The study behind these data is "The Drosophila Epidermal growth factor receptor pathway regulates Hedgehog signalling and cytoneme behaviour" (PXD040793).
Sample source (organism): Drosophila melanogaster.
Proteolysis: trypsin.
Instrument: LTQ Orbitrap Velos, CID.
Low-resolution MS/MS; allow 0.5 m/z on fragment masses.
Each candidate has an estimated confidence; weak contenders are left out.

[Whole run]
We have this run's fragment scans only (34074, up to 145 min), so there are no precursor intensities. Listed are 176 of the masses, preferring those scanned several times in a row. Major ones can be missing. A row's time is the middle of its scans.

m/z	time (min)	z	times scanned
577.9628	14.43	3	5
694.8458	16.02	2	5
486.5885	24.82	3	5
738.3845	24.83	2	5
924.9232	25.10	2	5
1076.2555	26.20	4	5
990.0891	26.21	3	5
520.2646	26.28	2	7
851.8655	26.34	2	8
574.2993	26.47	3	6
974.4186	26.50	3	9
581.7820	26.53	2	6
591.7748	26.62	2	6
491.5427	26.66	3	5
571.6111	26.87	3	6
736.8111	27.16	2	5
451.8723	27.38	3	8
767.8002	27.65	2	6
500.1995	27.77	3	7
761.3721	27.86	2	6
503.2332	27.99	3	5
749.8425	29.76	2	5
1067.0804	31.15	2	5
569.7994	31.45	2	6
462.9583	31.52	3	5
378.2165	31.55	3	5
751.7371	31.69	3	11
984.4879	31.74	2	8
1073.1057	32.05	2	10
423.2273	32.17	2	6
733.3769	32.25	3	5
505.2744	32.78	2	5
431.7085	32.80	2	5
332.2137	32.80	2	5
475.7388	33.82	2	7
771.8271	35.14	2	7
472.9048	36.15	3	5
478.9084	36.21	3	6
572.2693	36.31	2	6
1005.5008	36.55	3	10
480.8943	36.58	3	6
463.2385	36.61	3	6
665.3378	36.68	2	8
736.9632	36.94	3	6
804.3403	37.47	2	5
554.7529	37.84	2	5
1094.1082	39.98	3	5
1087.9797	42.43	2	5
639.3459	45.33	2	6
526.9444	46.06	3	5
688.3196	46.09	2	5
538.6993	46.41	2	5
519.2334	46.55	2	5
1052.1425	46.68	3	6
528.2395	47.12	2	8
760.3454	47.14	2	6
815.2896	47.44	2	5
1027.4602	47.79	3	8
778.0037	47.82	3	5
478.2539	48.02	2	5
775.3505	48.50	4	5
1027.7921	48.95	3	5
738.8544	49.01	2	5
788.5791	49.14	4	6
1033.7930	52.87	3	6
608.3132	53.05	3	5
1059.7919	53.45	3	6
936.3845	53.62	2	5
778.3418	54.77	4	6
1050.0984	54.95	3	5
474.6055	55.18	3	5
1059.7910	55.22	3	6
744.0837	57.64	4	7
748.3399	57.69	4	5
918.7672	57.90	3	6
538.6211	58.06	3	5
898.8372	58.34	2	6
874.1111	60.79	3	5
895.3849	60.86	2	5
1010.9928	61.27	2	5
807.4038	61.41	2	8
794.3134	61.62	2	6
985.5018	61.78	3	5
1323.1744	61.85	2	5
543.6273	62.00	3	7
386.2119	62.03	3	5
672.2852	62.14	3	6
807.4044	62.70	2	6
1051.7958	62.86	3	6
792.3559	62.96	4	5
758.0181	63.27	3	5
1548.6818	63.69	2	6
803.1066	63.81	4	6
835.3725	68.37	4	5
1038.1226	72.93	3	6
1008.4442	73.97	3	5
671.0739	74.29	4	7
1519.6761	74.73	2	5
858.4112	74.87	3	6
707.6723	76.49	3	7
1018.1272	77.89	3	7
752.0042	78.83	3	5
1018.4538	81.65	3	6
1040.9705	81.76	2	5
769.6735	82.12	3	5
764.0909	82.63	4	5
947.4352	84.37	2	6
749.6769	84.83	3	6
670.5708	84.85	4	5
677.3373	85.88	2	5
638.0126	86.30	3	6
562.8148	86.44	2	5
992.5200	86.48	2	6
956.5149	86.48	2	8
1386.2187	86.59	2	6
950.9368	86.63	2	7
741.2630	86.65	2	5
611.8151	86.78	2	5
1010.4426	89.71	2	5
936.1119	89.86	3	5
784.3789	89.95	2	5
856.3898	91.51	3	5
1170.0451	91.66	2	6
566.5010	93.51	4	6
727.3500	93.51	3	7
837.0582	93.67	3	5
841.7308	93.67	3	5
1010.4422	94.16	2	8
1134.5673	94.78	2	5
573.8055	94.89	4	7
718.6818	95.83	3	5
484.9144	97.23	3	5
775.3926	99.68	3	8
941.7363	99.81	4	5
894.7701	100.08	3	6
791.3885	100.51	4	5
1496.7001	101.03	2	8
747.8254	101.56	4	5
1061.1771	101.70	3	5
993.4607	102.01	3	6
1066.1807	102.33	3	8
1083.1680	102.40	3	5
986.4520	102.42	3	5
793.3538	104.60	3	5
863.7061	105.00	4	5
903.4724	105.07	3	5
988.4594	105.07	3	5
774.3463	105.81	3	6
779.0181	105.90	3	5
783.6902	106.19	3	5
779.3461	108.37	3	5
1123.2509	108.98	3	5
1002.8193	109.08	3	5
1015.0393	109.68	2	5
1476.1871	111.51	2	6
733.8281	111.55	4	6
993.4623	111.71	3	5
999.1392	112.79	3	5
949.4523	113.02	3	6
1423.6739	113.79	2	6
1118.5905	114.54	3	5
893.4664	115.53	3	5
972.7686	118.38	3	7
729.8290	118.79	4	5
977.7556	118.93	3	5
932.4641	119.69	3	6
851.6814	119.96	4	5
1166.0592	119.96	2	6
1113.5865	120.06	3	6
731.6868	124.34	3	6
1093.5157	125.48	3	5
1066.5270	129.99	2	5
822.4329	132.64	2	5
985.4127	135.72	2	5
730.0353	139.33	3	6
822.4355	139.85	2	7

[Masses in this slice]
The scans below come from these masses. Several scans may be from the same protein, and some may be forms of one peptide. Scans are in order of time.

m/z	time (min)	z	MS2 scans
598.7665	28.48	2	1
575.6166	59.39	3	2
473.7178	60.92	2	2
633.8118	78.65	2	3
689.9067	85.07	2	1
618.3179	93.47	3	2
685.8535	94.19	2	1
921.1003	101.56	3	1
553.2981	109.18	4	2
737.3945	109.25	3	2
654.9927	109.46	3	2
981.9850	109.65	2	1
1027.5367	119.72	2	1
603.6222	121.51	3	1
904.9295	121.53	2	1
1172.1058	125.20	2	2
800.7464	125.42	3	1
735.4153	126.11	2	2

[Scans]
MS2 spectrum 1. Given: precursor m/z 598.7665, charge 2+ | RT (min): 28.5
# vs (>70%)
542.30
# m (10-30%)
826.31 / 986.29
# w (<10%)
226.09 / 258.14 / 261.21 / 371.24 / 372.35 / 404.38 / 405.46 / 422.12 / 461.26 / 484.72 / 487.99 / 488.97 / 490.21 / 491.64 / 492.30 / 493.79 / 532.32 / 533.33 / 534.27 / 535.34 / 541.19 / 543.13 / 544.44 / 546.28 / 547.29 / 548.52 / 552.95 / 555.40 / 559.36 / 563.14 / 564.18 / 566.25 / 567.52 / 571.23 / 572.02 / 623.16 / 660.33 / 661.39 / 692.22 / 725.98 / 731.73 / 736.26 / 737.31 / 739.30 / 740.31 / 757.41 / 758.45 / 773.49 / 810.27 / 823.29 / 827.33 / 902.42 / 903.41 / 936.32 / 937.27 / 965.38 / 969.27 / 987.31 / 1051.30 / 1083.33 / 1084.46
Candidate: LPC[Carbamidomethyl]SYDAENK
Match confidence: confident, 99%
Source protein: RE54693p (Acsx5, Q9VGC5)
Ions assigned:
y2: 261.21
b3: 371.24
y4: 461.26
y8++: 493.79
y9++: 542.30
b6: 736.26
b6 iso1: 737.31
y6: 739.30
y6 iso1: 740.31
y7: 826.31
y7 iso1: 827.33
b8: 936.32
b8 iso1: 937.27
y8: 986.29
y8 iso1: 987.31
y9: 1083.33
y9 iso1: 1084.46

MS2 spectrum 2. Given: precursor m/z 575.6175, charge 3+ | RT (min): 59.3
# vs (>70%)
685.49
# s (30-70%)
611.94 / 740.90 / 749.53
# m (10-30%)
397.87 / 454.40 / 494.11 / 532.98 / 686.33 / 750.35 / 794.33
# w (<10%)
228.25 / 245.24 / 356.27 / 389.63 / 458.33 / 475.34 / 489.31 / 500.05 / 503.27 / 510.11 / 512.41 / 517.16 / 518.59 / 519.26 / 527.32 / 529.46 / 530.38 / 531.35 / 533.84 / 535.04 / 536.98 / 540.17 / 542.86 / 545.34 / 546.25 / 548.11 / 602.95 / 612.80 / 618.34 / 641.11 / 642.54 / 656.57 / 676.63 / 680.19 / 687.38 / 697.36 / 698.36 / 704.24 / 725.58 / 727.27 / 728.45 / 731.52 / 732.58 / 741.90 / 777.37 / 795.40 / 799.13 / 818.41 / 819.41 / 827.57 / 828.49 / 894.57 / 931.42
Candidate: AGVQFADEIPQNHNGK
Match confidence: confident, 99%
Source protein: RE54693p (Acsx5, Q9VGC5)
Ions assigned:
b4: 356.27
y7++: 397.87
y8++: 454.40
y13-H2O+++: 494.11
y13+++: 500.05
b5: 503.27
y14+++: 532.98
y11++: 611.94
y12++: 685.49
y6: 697.36
y13++: 749.53
y7: 794.33
y7 iso1: 795.40
y14++: 799.13
b8: 818.41
b8 iso1: 819.41
y15++: 827.57
b9: 931.42

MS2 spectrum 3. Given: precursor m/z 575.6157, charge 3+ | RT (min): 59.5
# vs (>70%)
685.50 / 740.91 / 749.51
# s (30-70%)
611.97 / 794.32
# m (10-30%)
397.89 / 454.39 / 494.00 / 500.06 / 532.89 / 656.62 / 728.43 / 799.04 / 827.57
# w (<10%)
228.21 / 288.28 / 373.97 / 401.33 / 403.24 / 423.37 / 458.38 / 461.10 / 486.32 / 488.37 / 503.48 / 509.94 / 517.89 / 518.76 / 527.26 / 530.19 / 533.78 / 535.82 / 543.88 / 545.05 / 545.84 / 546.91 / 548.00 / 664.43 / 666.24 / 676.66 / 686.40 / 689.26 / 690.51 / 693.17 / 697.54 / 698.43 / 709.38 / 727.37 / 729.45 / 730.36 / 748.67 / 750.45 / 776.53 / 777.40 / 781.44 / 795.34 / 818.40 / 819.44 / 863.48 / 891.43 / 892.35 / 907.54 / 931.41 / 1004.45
The same precursor as scan 2 and at about the same time. The peaks in common include scan 2's y8++, y11++, y12++, y13++, y13+++, y14++, y14+++ and y15++.
Candidate: AGVQFADEIPQNHNGK
Match confidence: confident, 99%
Source protein: RE54693p (Acsx5, Q9VGC5)
Ions assigned:
y7++: 397.89
y8++: 454.39
y13+++: 500.06
y9++: 518.76
y14+++: 532.89
y11++: 611.97
y12++: 685.50
b7: 689.26
y13++: 749.51
y7: 794.32
y7 iso1: 795.34
y14++: 799.04
b8: 818.40
b8 iso1: 819.44
y15++: 827.57
y8: 907.54
b9: 931.41

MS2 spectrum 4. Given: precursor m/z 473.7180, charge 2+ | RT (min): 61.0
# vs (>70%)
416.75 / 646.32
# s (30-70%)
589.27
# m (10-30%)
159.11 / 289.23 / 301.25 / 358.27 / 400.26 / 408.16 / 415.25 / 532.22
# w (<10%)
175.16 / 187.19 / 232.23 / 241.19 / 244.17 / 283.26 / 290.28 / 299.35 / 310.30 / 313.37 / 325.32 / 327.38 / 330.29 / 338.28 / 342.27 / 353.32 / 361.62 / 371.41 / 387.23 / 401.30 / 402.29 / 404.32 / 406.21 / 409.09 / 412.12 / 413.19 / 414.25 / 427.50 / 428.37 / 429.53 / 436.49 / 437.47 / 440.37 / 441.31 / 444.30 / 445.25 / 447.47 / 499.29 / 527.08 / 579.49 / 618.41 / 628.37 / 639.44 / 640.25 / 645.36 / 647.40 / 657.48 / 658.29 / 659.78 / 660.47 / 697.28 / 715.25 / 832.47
Candidate: GGWGGGWGGR
Match confidence: confident, 99%
Source protein: GEO08372p1 (CG7738, A1Z8H0)
Ions assigned:
imm(W): 159.11
y1: 175.16
y2: 232.23
b3-H2O: 283.26
y3: 289.23
b3: 301.25
a4: 330.29
b4: 358.27
a5: 387.23
b5: 415.25
y8++: 416.75
a6: 444.30
y9++: 445.25
y5: 532.22
y6: 589.27
y7-H2O: 628.37
b7-H2O: 640.25
y7: 646.32
y7 iso1: 647.40
b7: 658.29
b8-H2O: 697.28
b8: 715.25

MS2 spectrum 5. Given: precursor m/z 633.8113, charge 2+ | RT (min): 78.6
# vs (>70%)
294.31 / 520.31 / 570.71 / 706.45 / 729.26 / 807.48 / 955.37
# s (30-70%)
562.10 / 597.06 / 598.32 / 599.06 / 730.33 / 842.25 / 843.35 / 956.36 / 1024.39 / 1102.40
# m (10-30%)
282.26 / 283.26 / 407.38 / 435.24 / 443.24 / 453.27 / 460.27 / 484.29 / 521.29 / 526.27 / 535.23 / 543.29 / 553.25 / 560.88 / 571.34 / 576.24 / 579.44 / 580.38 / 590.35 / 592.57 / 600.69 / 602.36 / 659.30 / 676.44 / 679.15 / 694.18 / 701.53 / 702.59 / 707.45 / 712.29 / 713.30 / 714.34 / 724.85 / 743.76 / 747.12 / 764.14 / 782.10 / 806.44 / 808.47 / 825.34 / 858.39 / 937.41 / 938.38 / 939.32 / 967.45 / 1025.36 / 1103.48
Candidate: QNGC[Carbamidomethyl]TADLIFK
Match confidence: confident, 99%
Source protein: oxaloacetate tautomerase (Q1EC44)
Ions assigned:
b3-H2O: 282.26
b3-NH3: 283.26
y2: 294.31
y3: 407.38
b4-NH3: 443.24
b4: 460.27
y8++: 484.29
y4: 520.31
y4 iso1: 521.29
b5-H2O: 543.29
y6: 706.45
y6 iso1: 707.45
b7-H2O: 729.26
b7-H2O iso1: 730.33
b7: 747.12
y7: 807.48
y7 iso1: 808.47
b9-H2O: 955.37
b9-H2O iso1: 956.36
y8: 967.45
y9: 1024.39
y9 iso1: 1025.36

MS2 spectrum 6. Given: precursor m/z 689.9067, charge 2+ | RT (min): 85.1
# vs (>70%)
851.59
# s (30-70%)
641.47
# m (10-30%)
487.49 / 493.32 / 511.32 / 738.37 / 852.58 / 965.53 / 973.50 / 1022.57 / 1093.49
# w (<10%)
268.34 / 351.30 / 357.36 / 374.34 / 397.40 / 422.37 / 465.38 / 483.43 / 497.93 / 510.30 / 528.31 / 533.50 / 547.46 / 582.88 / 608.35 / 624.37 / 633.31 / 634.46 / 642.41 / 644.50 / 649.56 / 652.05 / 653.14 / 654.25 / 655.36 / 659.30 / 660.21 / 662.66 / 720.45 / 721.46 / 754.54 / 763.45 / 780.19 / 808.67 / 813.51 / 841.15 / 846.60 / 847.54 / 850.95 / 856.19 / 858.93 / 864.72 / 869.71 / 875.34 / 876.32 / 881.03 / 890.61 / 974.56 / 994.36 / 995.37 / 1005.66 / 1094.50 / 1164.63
Candidate: LTAAGNPLPGIQVK
Match confidence: confident, 99%
Source protein: RE54693p (Acsx5, Q9VGC5)
Ions assigned:
b3-H2O: 268.34
y3: 374.34
y4: 487.49
b6-H2O: 510.30
b6-NH3: 511.32
b6: 528.31
b7-NH3: 608.35
y6: 641.47
y6 iso1: 642.41
b8-H2O: 720.45
b8: 738.37
y7: 754.54
y8: 851.59
y8 iso1: 852.58
y9: 965.53
y10: 1022.57
y11: 1093.49
y11 iso1: 1094.50
y12: 1164.63

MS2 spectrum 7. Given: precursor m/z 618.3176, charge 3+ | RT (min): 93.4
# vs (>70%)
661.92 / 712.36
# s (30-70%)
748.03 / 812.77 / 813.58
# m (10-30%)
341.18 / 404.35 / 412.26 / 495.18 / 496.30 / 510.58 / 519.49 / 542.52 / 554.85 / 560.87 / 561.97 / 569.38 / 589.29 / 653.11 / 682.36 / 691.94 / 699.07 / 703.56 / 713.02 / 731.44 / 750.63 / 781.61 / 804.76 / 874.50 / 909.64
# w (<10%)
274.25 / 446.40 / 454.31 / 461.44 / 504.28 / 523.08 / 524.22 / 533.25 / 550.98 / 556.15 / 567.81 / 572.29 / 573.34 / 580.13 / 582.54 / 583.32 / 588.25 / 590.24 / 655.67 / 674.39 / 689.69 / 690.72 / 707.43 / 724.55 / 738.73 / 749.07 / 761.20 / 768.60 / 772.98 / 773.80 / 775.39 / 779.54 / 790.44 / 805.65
Candidate: EDNATLTAQQVIDHVAK
Match confidence: confident, 99%
Source protein: RE54693p (Acsx5, Q9VGC5)
Ions assigned:
b4-H2O: 412.26
y4: 454.31
y9++: 519.49
y10++: 554.85
y5: 569.38
y12++: 661.92
y6: 682.36
y13++: 712.36
y14++: 748.03
y7: 781.61
y8: 909.64

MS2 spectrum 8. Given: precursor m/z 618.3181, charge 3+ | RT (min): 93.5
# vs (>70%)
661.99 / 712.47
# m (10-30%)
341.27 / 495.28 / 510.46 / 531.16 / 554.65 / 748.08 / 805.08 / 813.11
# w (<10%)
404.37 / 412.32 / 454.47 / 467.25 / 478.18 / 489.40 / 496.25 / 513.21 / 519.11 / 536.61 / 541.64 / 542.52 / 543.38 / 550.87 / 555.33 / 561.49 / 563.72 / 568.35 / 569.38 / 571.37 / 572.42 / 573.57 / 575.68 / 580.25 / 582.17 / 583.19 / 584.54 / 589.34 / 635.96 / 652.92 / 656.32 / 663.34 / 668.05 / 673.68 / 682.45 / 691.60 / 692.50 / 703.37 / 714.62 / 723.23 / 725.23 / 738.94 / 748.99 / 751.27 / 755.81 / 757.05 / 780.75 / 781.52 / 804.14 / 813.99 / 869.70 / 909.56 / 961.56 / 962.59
Same precursor as scan 7 and at about the same time. Recurring here: that scan's y6, y7, y8, y10++, y12++, y13++ and y14++.
Candidate: EDNATLTAQQVIDHVAK
Match confidence: confident, 99%
Source protein: RE54693p (Acsx5, Q9VGC5)
Ions assigned:
y9-H2O++: 510.46
b5: 531.16
y10++: 554.65
y12++: 661.99
y6: 682.45
y13++: 712.47
y14++: 748.08
y7: 781.52
y15++: 805.08
y8: 909.56

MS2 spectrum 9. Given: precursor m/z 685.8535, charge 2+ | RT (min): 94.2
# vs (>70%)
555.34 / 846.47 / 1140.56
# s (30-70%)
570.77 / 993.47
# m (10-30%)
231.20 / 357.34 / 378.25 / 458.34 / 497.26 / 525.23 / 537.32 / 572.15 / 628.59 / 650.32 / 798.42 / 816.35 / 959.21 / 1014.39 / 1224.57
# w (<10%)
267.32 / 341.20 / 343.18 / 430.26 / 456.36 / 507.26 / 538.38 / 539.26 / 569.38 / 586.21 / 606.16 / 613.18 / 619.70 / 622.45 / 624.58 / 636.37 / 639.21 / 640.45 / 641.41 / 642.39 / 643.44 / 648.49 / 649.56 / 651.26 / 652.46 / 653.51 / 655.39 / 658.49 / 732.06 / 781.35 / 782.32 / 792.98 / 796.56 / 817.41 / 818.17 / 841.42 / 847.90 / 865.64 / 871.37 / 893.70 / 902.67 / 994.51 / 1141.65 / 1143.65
Candidate: TEFFYQPTPLK
Match confidence: confident, 99%
Source protein: RE54693p (Acsx5, Q9VGC5)
Ions assigned:
b2: 231.20
y3: 357.34
b3: 378.25
y4: 458.34
a4 or y8++: 497.26
b4-H2O: 507.26
b4: 525.23
y5-H2O: 537.32
y5: 555.34
y9++: 570.77
b6-H2O: 798.42
b6: 816.35
b6 iso1: 817.41
y7: 846.47
y8: 993.47
y8 iso1: 994.51
b8: 1014.39
y9: 1140.56
y9 iso1: 1141.65
b10: 1224.57

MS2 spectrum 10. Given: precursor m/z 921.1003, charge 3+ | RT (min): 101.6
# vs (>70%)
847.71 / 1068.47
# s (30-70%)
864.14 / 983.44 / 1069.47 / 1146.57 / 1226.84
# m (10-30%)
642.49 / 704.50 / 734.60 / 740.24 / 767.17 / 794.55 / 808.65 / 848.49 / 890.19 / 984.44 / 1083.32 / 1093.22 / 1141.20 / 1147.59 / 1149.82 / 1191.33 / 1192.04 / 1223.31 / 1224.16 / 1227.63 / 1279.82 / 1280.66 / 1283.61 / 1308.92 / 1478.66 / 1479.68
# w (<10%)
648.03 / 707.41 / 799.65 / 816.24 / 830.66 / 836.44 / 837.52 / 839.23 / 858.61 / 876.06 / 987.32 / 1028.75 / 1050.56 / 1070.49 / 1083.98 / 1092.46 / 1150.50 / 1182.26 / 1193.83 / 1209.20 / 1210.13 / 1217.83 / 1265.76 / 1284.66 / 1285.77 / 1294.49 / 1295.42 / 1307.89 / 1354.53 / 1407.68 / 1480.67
Candidate: ATHATDAERDPELAHYFEENFLGK
Match confidence: confident, 99%
Source protein: Ferritin light chain (Fer2LCH, Q9VA83)
Ions assigned:
y10++: 642.49
b12++: 648.03
b13++: 704.50
y6: 707.41
y12++: 734.60
b14++: 740.24
y20+++: 794.55
b15++: 808.65
y7: 836.44
y14++: 847.71
y22+++: 864.14
b16++: 890.19
y8: 983.44
y8 iso1: 984.44
b10-H2O: 1050.56
b10: 1068.47
b10 iso1: 1069.47
b19++: 1092.46
y9: 1146.57
y9 iso1: 1147.59
b20++: 1149.82
y20++: 1191.33
b21++: 1223.31
y21++: 1226.84
b22++: 1279.82
y10: 1283.61
y10 iso1: 1284.66
b12: 1294.49
y22++: 1295.42
y11: 1354.53
b13: 1407.68
b14: 1478.66
b14 iso1: 1479.68

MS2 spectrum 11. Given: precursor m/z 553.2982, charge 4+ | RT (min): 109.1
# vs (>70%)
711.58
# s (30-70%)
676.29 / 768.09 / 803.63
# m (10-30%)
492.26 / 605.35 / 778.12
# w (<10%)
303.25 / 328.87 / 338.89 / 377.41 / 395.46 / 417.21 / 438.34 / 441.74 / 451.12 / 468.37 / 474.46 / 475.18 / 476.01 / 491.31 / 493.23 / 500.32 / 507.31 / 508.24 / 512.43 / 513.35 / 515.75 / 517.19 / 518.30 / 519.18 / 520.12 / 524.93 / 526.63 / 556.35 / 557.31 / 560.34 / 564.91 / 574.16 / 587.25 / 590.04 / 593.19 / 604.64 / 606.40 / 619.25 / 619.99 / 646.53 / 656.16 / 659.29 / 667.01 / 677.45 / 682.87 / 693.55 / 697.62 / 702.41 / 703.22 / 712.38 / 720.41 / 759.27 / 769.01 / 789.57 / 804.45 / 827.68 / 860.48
Candidate: RGTLEVDELHSLALALDTEK
Match confidence: confident, 99%
Source protein: Ferritin light chain (Fer2LCH, Q9VA83)
Ions assigned:
y4: 492.26
y4 iso1: 493.23
b5: 557.31
y5: 605.35
y5 iso1: 606.40
y6: 676.29
y6 iso1: 677.45
b13++: 711.58
b14++: 768.09
y14++: 778.12
y7: 789.57
b15++: 803.63
y8: 860.48

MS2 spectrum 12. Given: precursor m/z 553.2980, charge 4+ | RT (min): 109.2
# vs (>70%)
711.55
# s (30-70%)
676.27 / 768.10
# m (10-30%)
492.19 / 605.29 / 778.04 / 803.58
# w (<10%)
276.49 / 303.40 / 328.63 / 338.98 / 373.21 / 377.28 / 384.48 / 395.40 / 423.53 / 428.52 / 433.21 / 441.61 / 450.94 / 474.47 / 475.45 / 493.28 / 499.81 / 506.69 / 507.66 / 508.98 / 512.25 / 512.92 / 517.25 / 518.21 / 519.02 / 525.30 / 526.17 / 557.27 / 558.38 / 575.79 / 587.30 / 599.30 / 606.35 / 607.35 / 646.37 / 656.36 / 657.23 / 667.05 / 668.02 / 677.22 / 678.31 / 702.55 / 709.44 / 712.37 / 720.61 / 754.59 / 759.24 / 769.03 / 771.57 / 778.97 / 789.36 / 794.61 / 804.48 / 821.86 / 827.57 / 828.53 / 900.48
The same precursor as scan 11 and at about the same time. Shared peaks include scan 11's b13++, b14++, b15++, y4, y5, y6, y7 and y14++.
Candidate: RGTLEVDELHSLALALDTEK
Match confidence: confident, 99%
Source protein: Ferritin light chain (Fer2LCH, Q9VA83)
Ions assigned:
y4: 492.19
y4 iso1: 493.28
b5: 557.27
b5 iso1: 558.38
y5: 605.29
y5 iso1: 606.35
b6: 656.36
b6 iso1: 657.23
y6: 676.27
y6 iso1: 677.22
b13++: 711.55
b14++: 768.10
y14++: 778.04
y7: 789.36
b15++: 803.58
y15++: 827.57

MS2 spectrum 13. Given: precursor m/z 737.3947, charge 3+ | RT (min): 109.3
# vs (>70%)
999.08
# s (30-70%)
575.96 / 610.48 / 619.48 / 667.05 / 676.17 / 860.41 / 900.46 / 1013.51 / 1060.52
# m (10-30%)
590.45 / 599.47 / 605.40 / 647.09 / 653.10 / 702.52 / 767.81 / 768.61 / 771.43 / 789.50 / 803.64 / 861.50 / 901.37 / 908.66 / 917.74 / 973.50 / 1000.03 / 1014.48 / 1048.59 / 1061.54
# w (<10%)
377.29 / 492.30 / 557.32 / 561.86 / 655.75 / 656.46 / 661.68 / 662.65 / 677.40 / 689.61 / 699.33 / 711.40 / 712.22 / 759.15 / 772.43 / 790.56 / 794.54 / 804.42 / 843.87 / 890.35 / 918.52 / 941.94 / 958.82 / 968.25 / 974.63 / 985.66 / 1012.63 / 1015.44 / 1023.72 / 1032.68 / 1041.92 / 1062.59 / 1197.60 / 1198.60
The same neutral mass as scan 12, at another charge and at about the same time. The peaks in common include scan 12's b5, b14++, b15++, y4, y5 and y7.
Candidate: RGTLEVDELHSLALALDTEK
Match confidence: confident, 99%
Source protein: Ferritin light chain (Fer2LCH, Q9VA83)
Ions assigned:
y4: 492.30
b5: 557.32
b10++: 575.96
y11-H2O++: 590.45
y11++: 599.47
y5: 605.40
b11-H2O++: 610.48
b11++: 619.48
y12++: 655.75
y6 or b12++: 676.17
b13-H2O++: 702.52
b14++: 767.81
b7 or y7-H2O: 771.43
y7: 789.50
y7 iso1: 790.56
b15++: 803.64
y8: 860.41
y8 iso1: 861.50
b8: 900.46
b8 iso1: 901.37
b17-H2O++: 908.66
b17++: 917.74
y9: 973.50
y9 iso1: 974.63
y18++: 999.08
b9: 1013.51
b9 iso1: 1014.48
b19++: 1032.68
y10: 1060.52
y10 iso1: 1061.54
y11: 1197.60
y11 iso1: 1198.60

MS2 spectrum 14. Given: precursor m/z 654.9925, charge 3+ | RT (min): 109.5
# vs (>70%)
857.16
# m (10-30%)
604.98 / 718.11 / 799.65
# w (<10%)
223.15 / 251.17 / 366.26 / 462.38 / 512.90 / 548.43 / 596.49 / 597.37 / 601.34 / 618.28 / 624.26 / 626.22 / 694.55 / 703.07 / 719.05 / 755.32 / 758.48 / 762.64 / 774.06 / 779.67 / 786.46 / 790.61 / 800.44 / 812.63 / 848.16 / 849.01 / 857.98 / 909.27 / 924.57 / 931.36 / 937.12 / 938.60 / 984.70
Candidate: SYDYLLLATHFNSYQK
Match confidence: confident, 99%
Source protein: Ferritin light chain (Fer2LCH, Q9VA83)
Ions assigned:
a2: 223.15
b2: 251.17
b3: 366.26
y7++: 462.38
y8++: 512.90
y9++: 548.43
y10++: 604.98
y12++: 718.11
y6: 786.46
y13-H2O++: 790.61
y13++: 799.65
y14-H2O++: 848.16
y14++: 857.16
y15++: 938.60

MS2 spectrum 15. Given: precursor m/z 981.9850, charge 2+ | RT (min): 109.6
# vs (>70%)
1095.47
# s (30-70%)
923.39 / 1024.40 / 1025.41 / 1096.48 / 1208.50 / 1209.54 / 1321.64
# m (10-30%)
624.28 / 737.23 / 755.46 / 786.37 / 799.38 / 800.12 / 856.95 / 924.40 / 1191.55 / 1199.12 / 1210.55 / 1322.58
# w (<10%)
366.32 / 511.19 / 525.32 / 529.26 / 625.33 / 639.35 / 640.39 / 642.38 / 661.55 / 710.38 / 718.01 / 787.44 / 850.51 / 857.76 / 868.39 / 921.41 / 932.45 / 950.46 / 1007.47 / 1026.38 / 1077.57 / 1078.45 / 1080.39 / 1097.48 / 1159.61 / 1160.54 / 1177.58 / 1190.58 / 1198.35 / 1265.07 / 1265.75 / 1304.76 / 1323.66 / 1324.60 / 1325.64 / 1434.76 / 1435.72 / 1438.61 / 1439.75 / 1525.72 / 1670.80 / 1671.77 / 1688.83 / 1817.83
The same neutral mass as scan 14, in a different charge state and at about the same time. Shared peaks include scan 14's y6, y12++, y13++ and y14++.
Candidate: SYDYLLLATHFNSYQK
Match confidence: confident, 99%
Source protein: Ferritin light chain (Fer2LCH, Q9VA83)
Ions assigned:
b4-H2O: 511.19
y4: 525.32
b4: 529.26
b5-H2O: 624.28
b5-H2O iso1: 625.33
y5: 639.35
b5: 642.38
y11++: 661.55
y12++: 718.01
b6-H2O: 737.23
b6: 755.46
y6: 786.37
y6 iso1: 787.44
y13++: 799.38
b7-H2O: 850.51
y14++: 856.95
b7: 868.39
b8-H2O: 921.41
y7: 923.39
y7 iso1: 924.40
y8-NH3: 1007.47
y8: 1024.40
y8 iso1: 1025.41
y9-H2O: 1077.57
y9-NH3: 1078.45
y9: 1095.47
y9 iso1: 1096.48
b10-H2O: 1159.61
b10: 1177.58
y10-H2O: 1190.58
y10-NH3: 1191.55
y10: 1208.50
y10 iso1: 1209.54
y11: 1321.64
y11 iso1: 1322.58
b11: 1324.60
b11 iso1: 1325.64
y12: 1434.76
y12 iso1: 1435.72
b12: 1438.61
b12 iso1: 1439.75
b13: 1525.72
b14-H2O: 1670.80
b14: 1688.83

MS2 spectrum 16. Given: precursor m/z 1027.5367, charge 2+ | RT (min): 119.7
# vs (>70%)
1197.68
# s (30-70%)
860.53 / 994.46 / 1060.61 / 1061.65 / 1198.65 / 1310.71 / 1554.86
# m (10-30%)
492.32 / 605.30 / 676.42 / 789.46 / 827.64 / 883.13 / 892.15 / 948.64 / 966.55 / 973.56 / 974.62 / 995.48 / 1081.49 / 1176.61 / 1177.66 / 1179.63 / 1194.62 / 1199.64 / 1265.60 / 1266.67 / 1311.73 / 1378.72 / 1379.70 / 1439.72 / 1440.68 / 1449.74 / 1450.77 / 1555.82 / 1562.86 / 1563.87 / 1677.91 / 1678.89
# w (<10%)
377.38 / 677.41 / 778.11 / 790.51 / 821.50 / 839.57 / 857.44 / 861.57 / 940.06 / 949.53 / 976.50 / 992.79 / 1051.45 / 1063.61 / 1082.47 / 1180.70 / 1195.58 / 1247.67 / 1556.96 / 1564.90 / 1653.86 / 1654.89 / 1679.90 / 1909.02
Compared with scan 13, the neutral mass is about 156.10 Da lighter. The peaks in common include that scan's y4, y5, y7, y8, y9, y10 and y11. Shifted by that mass: that scan's b9 to 857.44 (b8 here).
Candidate: GTLEVDELHSLALALDTEK
Match confidence: confident, 99%
Source protein: Ferritin light chain (Fer2LCH, Q9VA83)
Ions assigned:
y3: 377.38
y4: 492.32
y5: 605.30
y6: 676.42
y6 iso1: 677.41
y14++: 778.11
y7: 789.46
y7 iso1: 790.51
y15++: 827.64
b16++ or b8-H2O: 839.57
b8: 857.44
y8: 860.53
y8 iso1: 861.57
y16-H2O++: 883.13
y16++: 892.15
y17++: 948.64
y9: 973.56
y9 iso1: 974.62
b9-H2O: 976.50
b9: 994.46
b9 iso1: 995.48
y10: 1060.61
y10 iso1: 1061.65
b10-H2O: 1063.61
b10: 1081.49
b10 iso1: 1082.47
b11-H2O: 1176.61
y11-H2O: 1179.63
b11: 1194.62
b11 iso1: 1195.58
y11: 1197.68
y11 iso1: 1198.65
b12-H2O: 1247.67
b12: 1265.60
b12 iso1: 1266.67
y12: 1310.71
y12 iso1: 1311.73
b13: 1378.72
b13 iso1: 1379.70
y13: 1439.72
y13 iso1: 1440.68
b14: 1449.74
b14 iso1: 1450.77
y14: 1554.86
y14 iso1: 1555.82
b15: 1562.86
b15 iso1: 1563.87
y15: 1653.86
y15 iso1: 1654.89
b16: 1677.91
b16 iso1: 1678.89

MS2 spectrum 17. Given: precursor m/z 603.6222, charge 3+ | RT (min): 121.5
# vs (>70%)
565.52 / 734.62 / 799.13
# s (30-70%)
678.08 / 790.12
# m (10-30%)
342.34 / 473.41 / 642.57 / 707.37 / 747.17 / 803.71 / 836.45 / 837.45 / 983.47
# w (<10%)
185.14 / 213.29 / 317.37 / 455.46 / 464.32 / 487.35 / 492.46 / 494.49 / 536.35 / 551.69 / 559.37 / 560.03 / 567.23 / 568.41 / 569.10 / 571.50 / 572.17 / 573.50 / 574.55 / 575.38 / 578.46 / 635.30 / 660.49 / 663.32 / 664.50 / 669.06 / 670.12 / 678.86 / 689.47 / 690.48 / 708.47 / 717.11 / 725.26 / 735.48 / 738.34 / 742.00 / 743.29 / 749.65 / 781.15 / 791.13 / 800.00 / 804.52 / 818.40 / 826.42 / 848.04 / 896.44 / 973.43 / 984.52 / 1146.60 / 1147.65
Against scan 10, the neutral mass is about 952.43 Da lighter. Recurring here: scan 10's y6, y7, y8, y9, y10++ and y12++. Shifted by that mass, divided by the ion's charge: scan 10's b12 to 342.34 (b3 here), b21++ to 747.17 (b12++ here), b22++ to 803.71 (b13++ here).
Candidate: DPELAHYFEENFLGK
Match confidence: confident, 99%
Source protein: Ferritin light chain (Fer2LCH, Q9VA83)
Ions assigned:
a2: 185.14
y3: 317.37
b3: 342.34
y4: 464.32
b8++: 487.35
y8++: 492.46
b9++: 551.69
y14+++: 565.52
y5: 578.46
a6: 635.30
y10++: 642.57
b6: 663.32
b6 iso1: 664.50
y11++: 678.08
y6-H2O: 689.47
y6: 707.37
y6 iso1: 708.47
y12++: 734.62
b12++: 747.17
y13-H2O++: 790.12
y13++: 799.13
b13++: 803.71
y7-H2O: 818.40
b7: 826.42
y7: 836.45
y7 iso1: 837.45
b8: 973.43
y8: 983.47
y8 iso1: 984.52
y9: 1146.60
y9 iso1: 1147.65

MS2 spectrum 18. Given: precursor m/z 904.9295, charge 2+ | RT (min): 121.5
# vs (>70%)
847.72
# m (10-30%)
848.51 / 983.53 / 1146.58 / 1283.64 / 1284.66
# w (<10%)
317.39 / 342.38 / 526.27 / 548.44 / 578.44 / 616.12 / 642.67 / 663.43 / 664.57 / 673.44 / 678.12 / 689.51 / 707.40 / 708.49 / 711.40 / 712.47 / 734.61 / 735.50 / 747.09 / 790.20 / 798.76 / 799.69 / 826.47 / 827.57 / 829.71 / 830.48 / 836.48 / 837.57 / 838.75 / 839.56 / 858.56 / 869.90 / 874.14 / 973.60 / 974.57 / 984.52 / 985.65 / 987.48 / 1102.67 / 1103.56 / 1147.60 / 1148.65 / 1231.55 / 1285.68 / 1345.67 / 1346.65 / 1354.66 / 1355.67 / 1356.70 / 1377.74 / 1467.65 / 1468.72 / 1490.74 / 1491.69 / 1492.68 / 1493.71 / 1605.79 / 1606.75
The same neutral mass as scan 17, at another charge and at about the same time. The peaks in common include that scan's b6, b7, b8, y6, y7, y8, y9 and y12++.
Candidate: DPELAHYFEENFLGK
Match confidence: confident, 99%
Source protein: Ferritin light chain (Fer2LCH, Q9VA83)
Ions assigned:
b5: 526.27
b6: 663.43
y6: 707.40
y6 iso1: 708.49
y12++: 734.61
b7: 826.47
b7 iso1: 827.57
y7: 836.48
y7 iso1: 837.57
y14++: 847.72
b8: 973.60
b8 iso1: 974.57
y8: 983.53
y8 iso1: 984.52
b9: 1102.67
b9 iso1: 1103.56
y9: 1146.58
y9 iso1: 1147.60
b10: 1231.55
y10: 1283.64
y10 iso1: 1284.66
y11: 1354.66
y11 iso1: 1355.67
y12: 1467.65
y12 iso1: 1468.72
b12: 1492.68
b12 iso1: 1493.71
b13: 1605.79
b13 iso1: 1606.75

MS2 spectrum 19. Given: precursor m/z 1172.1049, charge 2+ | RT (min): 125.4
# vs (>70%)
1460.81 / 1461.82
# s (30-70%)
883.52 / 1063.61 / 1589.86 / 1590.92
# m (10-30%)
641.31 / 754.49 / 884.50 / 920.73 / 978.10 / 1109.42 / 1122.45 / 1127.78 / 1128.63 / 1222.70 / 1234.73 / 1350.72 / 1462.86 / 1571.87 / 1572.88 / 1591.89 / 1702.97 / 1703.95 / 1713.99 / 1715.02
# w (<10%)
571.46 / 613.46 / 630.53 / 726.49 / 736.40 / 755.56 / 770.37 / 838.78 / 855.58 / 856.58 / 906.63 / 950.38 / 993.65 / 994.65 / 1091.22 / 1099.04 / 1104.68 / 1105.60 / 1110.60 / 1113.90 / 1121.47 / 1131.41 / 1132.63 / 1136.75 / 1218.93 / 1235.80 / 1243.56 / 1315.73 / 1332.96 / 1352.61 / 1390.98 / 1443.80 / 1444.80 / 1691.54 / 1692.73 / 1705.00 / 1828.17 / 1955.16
Candidate: FAGIDHIEPEIQSYINANLAK
Match confidence: confident, 99%
Source protein: Ferritin light chain (Fer2LCH, Q9VA83)
Ions assigned:
y6: 630.53
b6: 641.31
b7-H2O: 736.40
b7: 754.49
b7 iso1: 755.56
a8: 855.58
b8: 883.52
b8 iso1: 884.50
y8: 906.63
y16++: 920.73
y17++: 978.10
y9: 993.65
y9 iso1: 994.65
y10-NH3: 1104.68
b11: 1222.70
y11: 1234.73
y11 iso1: 1235.80
b12: 1350.72
y13-NH3: 1443.80
y13-NH3 iso1: 1444.80
y13: 1460.81
y13 iso1: 1461.82
y14-H2O: 1571.87
y14: 1589.86
y14 iso1: 1590.92
y15: 1702.97
b15: 1713.99
b15 iso1: 1715.02
y17: 1955.16

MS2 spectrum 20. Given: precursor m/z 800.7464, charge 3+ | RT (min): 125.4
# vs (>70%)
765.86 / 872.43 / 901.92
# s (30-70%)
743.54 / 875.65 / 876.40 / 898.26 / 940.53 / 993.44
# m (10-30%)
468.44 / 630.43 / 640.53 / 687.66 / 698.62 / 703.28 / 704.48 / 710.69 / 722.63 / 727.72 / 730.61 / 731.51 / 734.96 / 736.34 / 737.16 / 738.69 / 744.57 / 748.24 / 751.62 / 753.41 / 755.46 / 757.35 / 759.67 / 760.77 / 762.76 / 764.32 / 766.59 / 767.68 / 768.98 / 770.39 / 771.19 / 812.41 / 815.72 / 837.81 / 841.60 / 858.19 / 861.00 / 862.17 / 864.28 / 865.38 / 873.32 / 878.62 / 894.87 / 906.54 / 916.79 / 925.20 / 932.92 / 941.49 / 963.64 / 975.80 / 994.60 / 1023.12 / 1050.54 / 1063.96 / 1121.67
Candidate: FAGIDH[Carbamidomethyl]IEPEIQSYINANLAK
Match confidence: doubtful, 15%
Other candidates: FAGID[Carbamidomethyl]HIEPEIQSYINANLAK (doubtful, 15%); FAGIDHIE[Carbamidomethyl]PEIQSYINANLAK (doubtful, 5%)
Source protein: Ferritin light chain (Fer2LCH, Q9VA83), if the peptide is right
Ions assigned for the first candidate:
y6: 630.43
b11++: 640.53
b12++: 704.48
y7: 743.54
b13++: 748.24
y8: 906.54
b8: 940.53
b8 iso1: 941.49
y9: 993.44
y9 iso1: 994.60
y10: 1121.67

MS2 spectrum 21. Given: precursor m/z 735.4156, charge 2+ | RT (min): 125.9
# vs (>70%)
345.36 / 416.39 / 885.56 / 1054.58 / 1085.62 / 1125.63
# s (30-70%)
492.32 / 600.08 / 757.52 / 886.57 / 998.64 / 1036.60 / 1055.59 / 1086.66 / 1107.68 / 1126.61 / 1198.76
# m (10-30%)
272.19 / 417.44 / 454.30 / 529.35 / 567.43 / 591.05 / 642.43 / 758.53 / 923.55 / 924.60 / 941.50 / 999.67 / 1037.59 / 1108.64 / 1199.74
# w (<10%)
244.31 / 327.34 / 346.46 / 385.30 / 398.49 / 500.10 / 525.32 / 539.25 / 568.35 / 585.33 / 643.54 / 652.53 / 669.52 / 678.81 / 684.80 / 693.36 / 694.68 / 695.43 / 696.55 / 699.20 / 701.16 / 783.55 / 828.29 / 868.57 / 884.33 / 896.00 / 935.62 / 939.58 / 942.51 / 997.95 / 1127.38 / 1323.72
Candidate: DGVLSIQDLLAPTK
Match confidence: confident, 99%
Source protein: RE54693p (Acsx5, Q9VGC5)
Ions assigned:
a3: 244.31
b3: 272.19
y3-H2O: 327.34
y3: 345.36
b4: 385.30
y4: 416.39
y4 iso1: 417.44
b5-H2O: 454.30
y5: 529.35
b6-H2O: 567.43
b6: 585.33
y11-H2O++: 591.05
y11++: 600.08
y6: 642.43
b7-H2O: 695.43
y7: 757.52
y7 iso1: 758.53
y8-NH3: 868.57
y8: 885.56
y8 iso1: 886.57
b9-H2O: 923.55
b9-H2O iso1: 924.60
b9: 941.50
b9 iso1: 942.51
y9: 998.64
y9 iso1: 999.67
b10-H2O: 1036.60
b10: 1054.58
b10 iso1: 1055.59
y10: 1085.62
y10 iso1: 1086.66
b11-H2O: 1107.68
b11: 1125.63
b11 iso1: 1126.61
y11: 1198.76
y11 iso1: 1199.74
b13: 1323.72

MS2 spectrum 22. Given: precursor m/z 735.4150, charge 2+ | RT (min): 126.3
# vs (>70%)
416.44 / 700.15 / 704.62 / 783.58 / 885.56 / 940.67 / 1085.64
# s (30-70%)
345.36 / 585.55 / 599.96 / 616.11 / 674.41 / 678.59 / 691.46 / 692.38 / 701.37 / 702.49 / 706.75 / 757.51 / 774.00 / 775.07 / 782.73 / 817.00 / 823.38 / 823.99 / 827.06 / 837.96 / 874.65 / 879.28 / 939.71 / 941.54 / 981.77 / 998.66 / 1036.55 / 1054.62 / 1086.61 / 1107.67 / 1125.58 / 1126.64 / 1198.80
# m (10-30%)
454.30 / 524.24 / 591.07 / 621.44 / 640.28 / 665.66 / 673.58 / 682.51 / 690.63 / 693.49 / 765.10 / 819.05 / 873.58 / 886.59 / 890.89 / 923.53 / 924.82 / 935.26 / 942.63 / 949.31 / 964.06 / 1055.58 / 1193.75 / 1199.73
The same precursor as scan 21 and at about the same time. The peaks in common include that scan's y3, y4, y7, y8, y9, y10, y11 and y11++.
Candidate: DGVLSIQDLLAPTK
Match confidence: confident, 99%
Source protein: RE54693p (Acsx5, Q9VGC5)
Ions assigned:
y3: 345.36
y4: 416.44
b5-H2O: 454.30
y11-H2O++: 591.07
y11++: 599.96
y7: 757.51
y8: 885.56
y8 iso1: 886.59
b9-H2O: 923.53
y9: 998.66
b10: 1054.62
b10 iso1: 1055.58
y10: 1085.64
y10 iso1: 1086.61
b11-H2O: 1107.67
b11: 1125.58
b11 iso1: 1126.64
y11: 1198.80
y11 iso1: 1199.73

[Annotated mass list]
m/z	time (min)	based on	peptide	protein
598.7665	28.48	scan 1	LPC[Carbamidomethyl]SYDAENK	Acsx5
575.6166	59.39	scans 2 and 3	AGVQFADEIPQNHNGK	Acsx5
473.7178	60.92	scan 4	GGWGGGWGGR	GEO08372p1 (A1Z8H0)
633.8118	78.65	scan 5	QNGC[Carbamidomethyl]TADLIFK	oxaloacetate tautomerase (Q1EC44)
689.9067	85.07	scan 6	LTAAGNPLPGIQVK	Acsx5
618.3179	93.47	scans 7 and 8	EDNATLTAQQVIDHVAK	Acsx5
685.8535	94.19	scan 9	TEFFYQPTPLK	Acsx5
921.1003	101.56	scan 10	ATHATDAERDPELAHYFEENFLGK	Fer2LCH
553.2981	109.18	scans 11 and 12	RGTLEVDELHSLALALDTEK	Fer2LCH
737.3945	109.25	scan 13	RGTLEVDELHSLALALDTEK	Fer2LCH
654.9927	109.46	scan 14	SYDYLLLATHFNSYQK	Fer2LCH
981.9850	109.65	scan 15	SYDYLLLATHFNSYQK	Fer2LCH
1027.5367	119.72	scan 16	GTLEVDELHSLALALDTEK	Fer2LCH
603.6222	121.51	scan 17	DPELAHYFEENFLGK	Fer2LCH
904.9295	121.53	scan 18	DPELAHYFEENFLGK	Fer2LCH
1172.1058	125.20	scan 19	FAGIDHIEPEIQSYINANLAK	Fer2LCH
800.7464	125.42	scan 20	FAGIDH[Carbamidomethyl]IEPEIQSYINANLAK (only a guess)	Fer2LCH, if the peptide is right
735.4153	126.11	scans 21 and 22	DGVLSIQDLLAPTK	Acsx5

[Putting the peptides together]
- Scans 1, 2, 3, 6, 7, 8, 9, 21 and 22: 6 peptides of RE54693p (Acsx5, Q9VGC5). These scans cover residues 4-13, 160-184, 347-360, 475-491 and 502-517 of its 534 residues.
- Scans 10, 11, 12, 13, 14, 15, 16, 17, 18 and 19: 6 peptides of Ferritin light chain (Fer2LCH, Q9VA83). These scans cover residues 48-84, 134-153 and 166-189 of its 227 residues. Scan 20 may belong here too.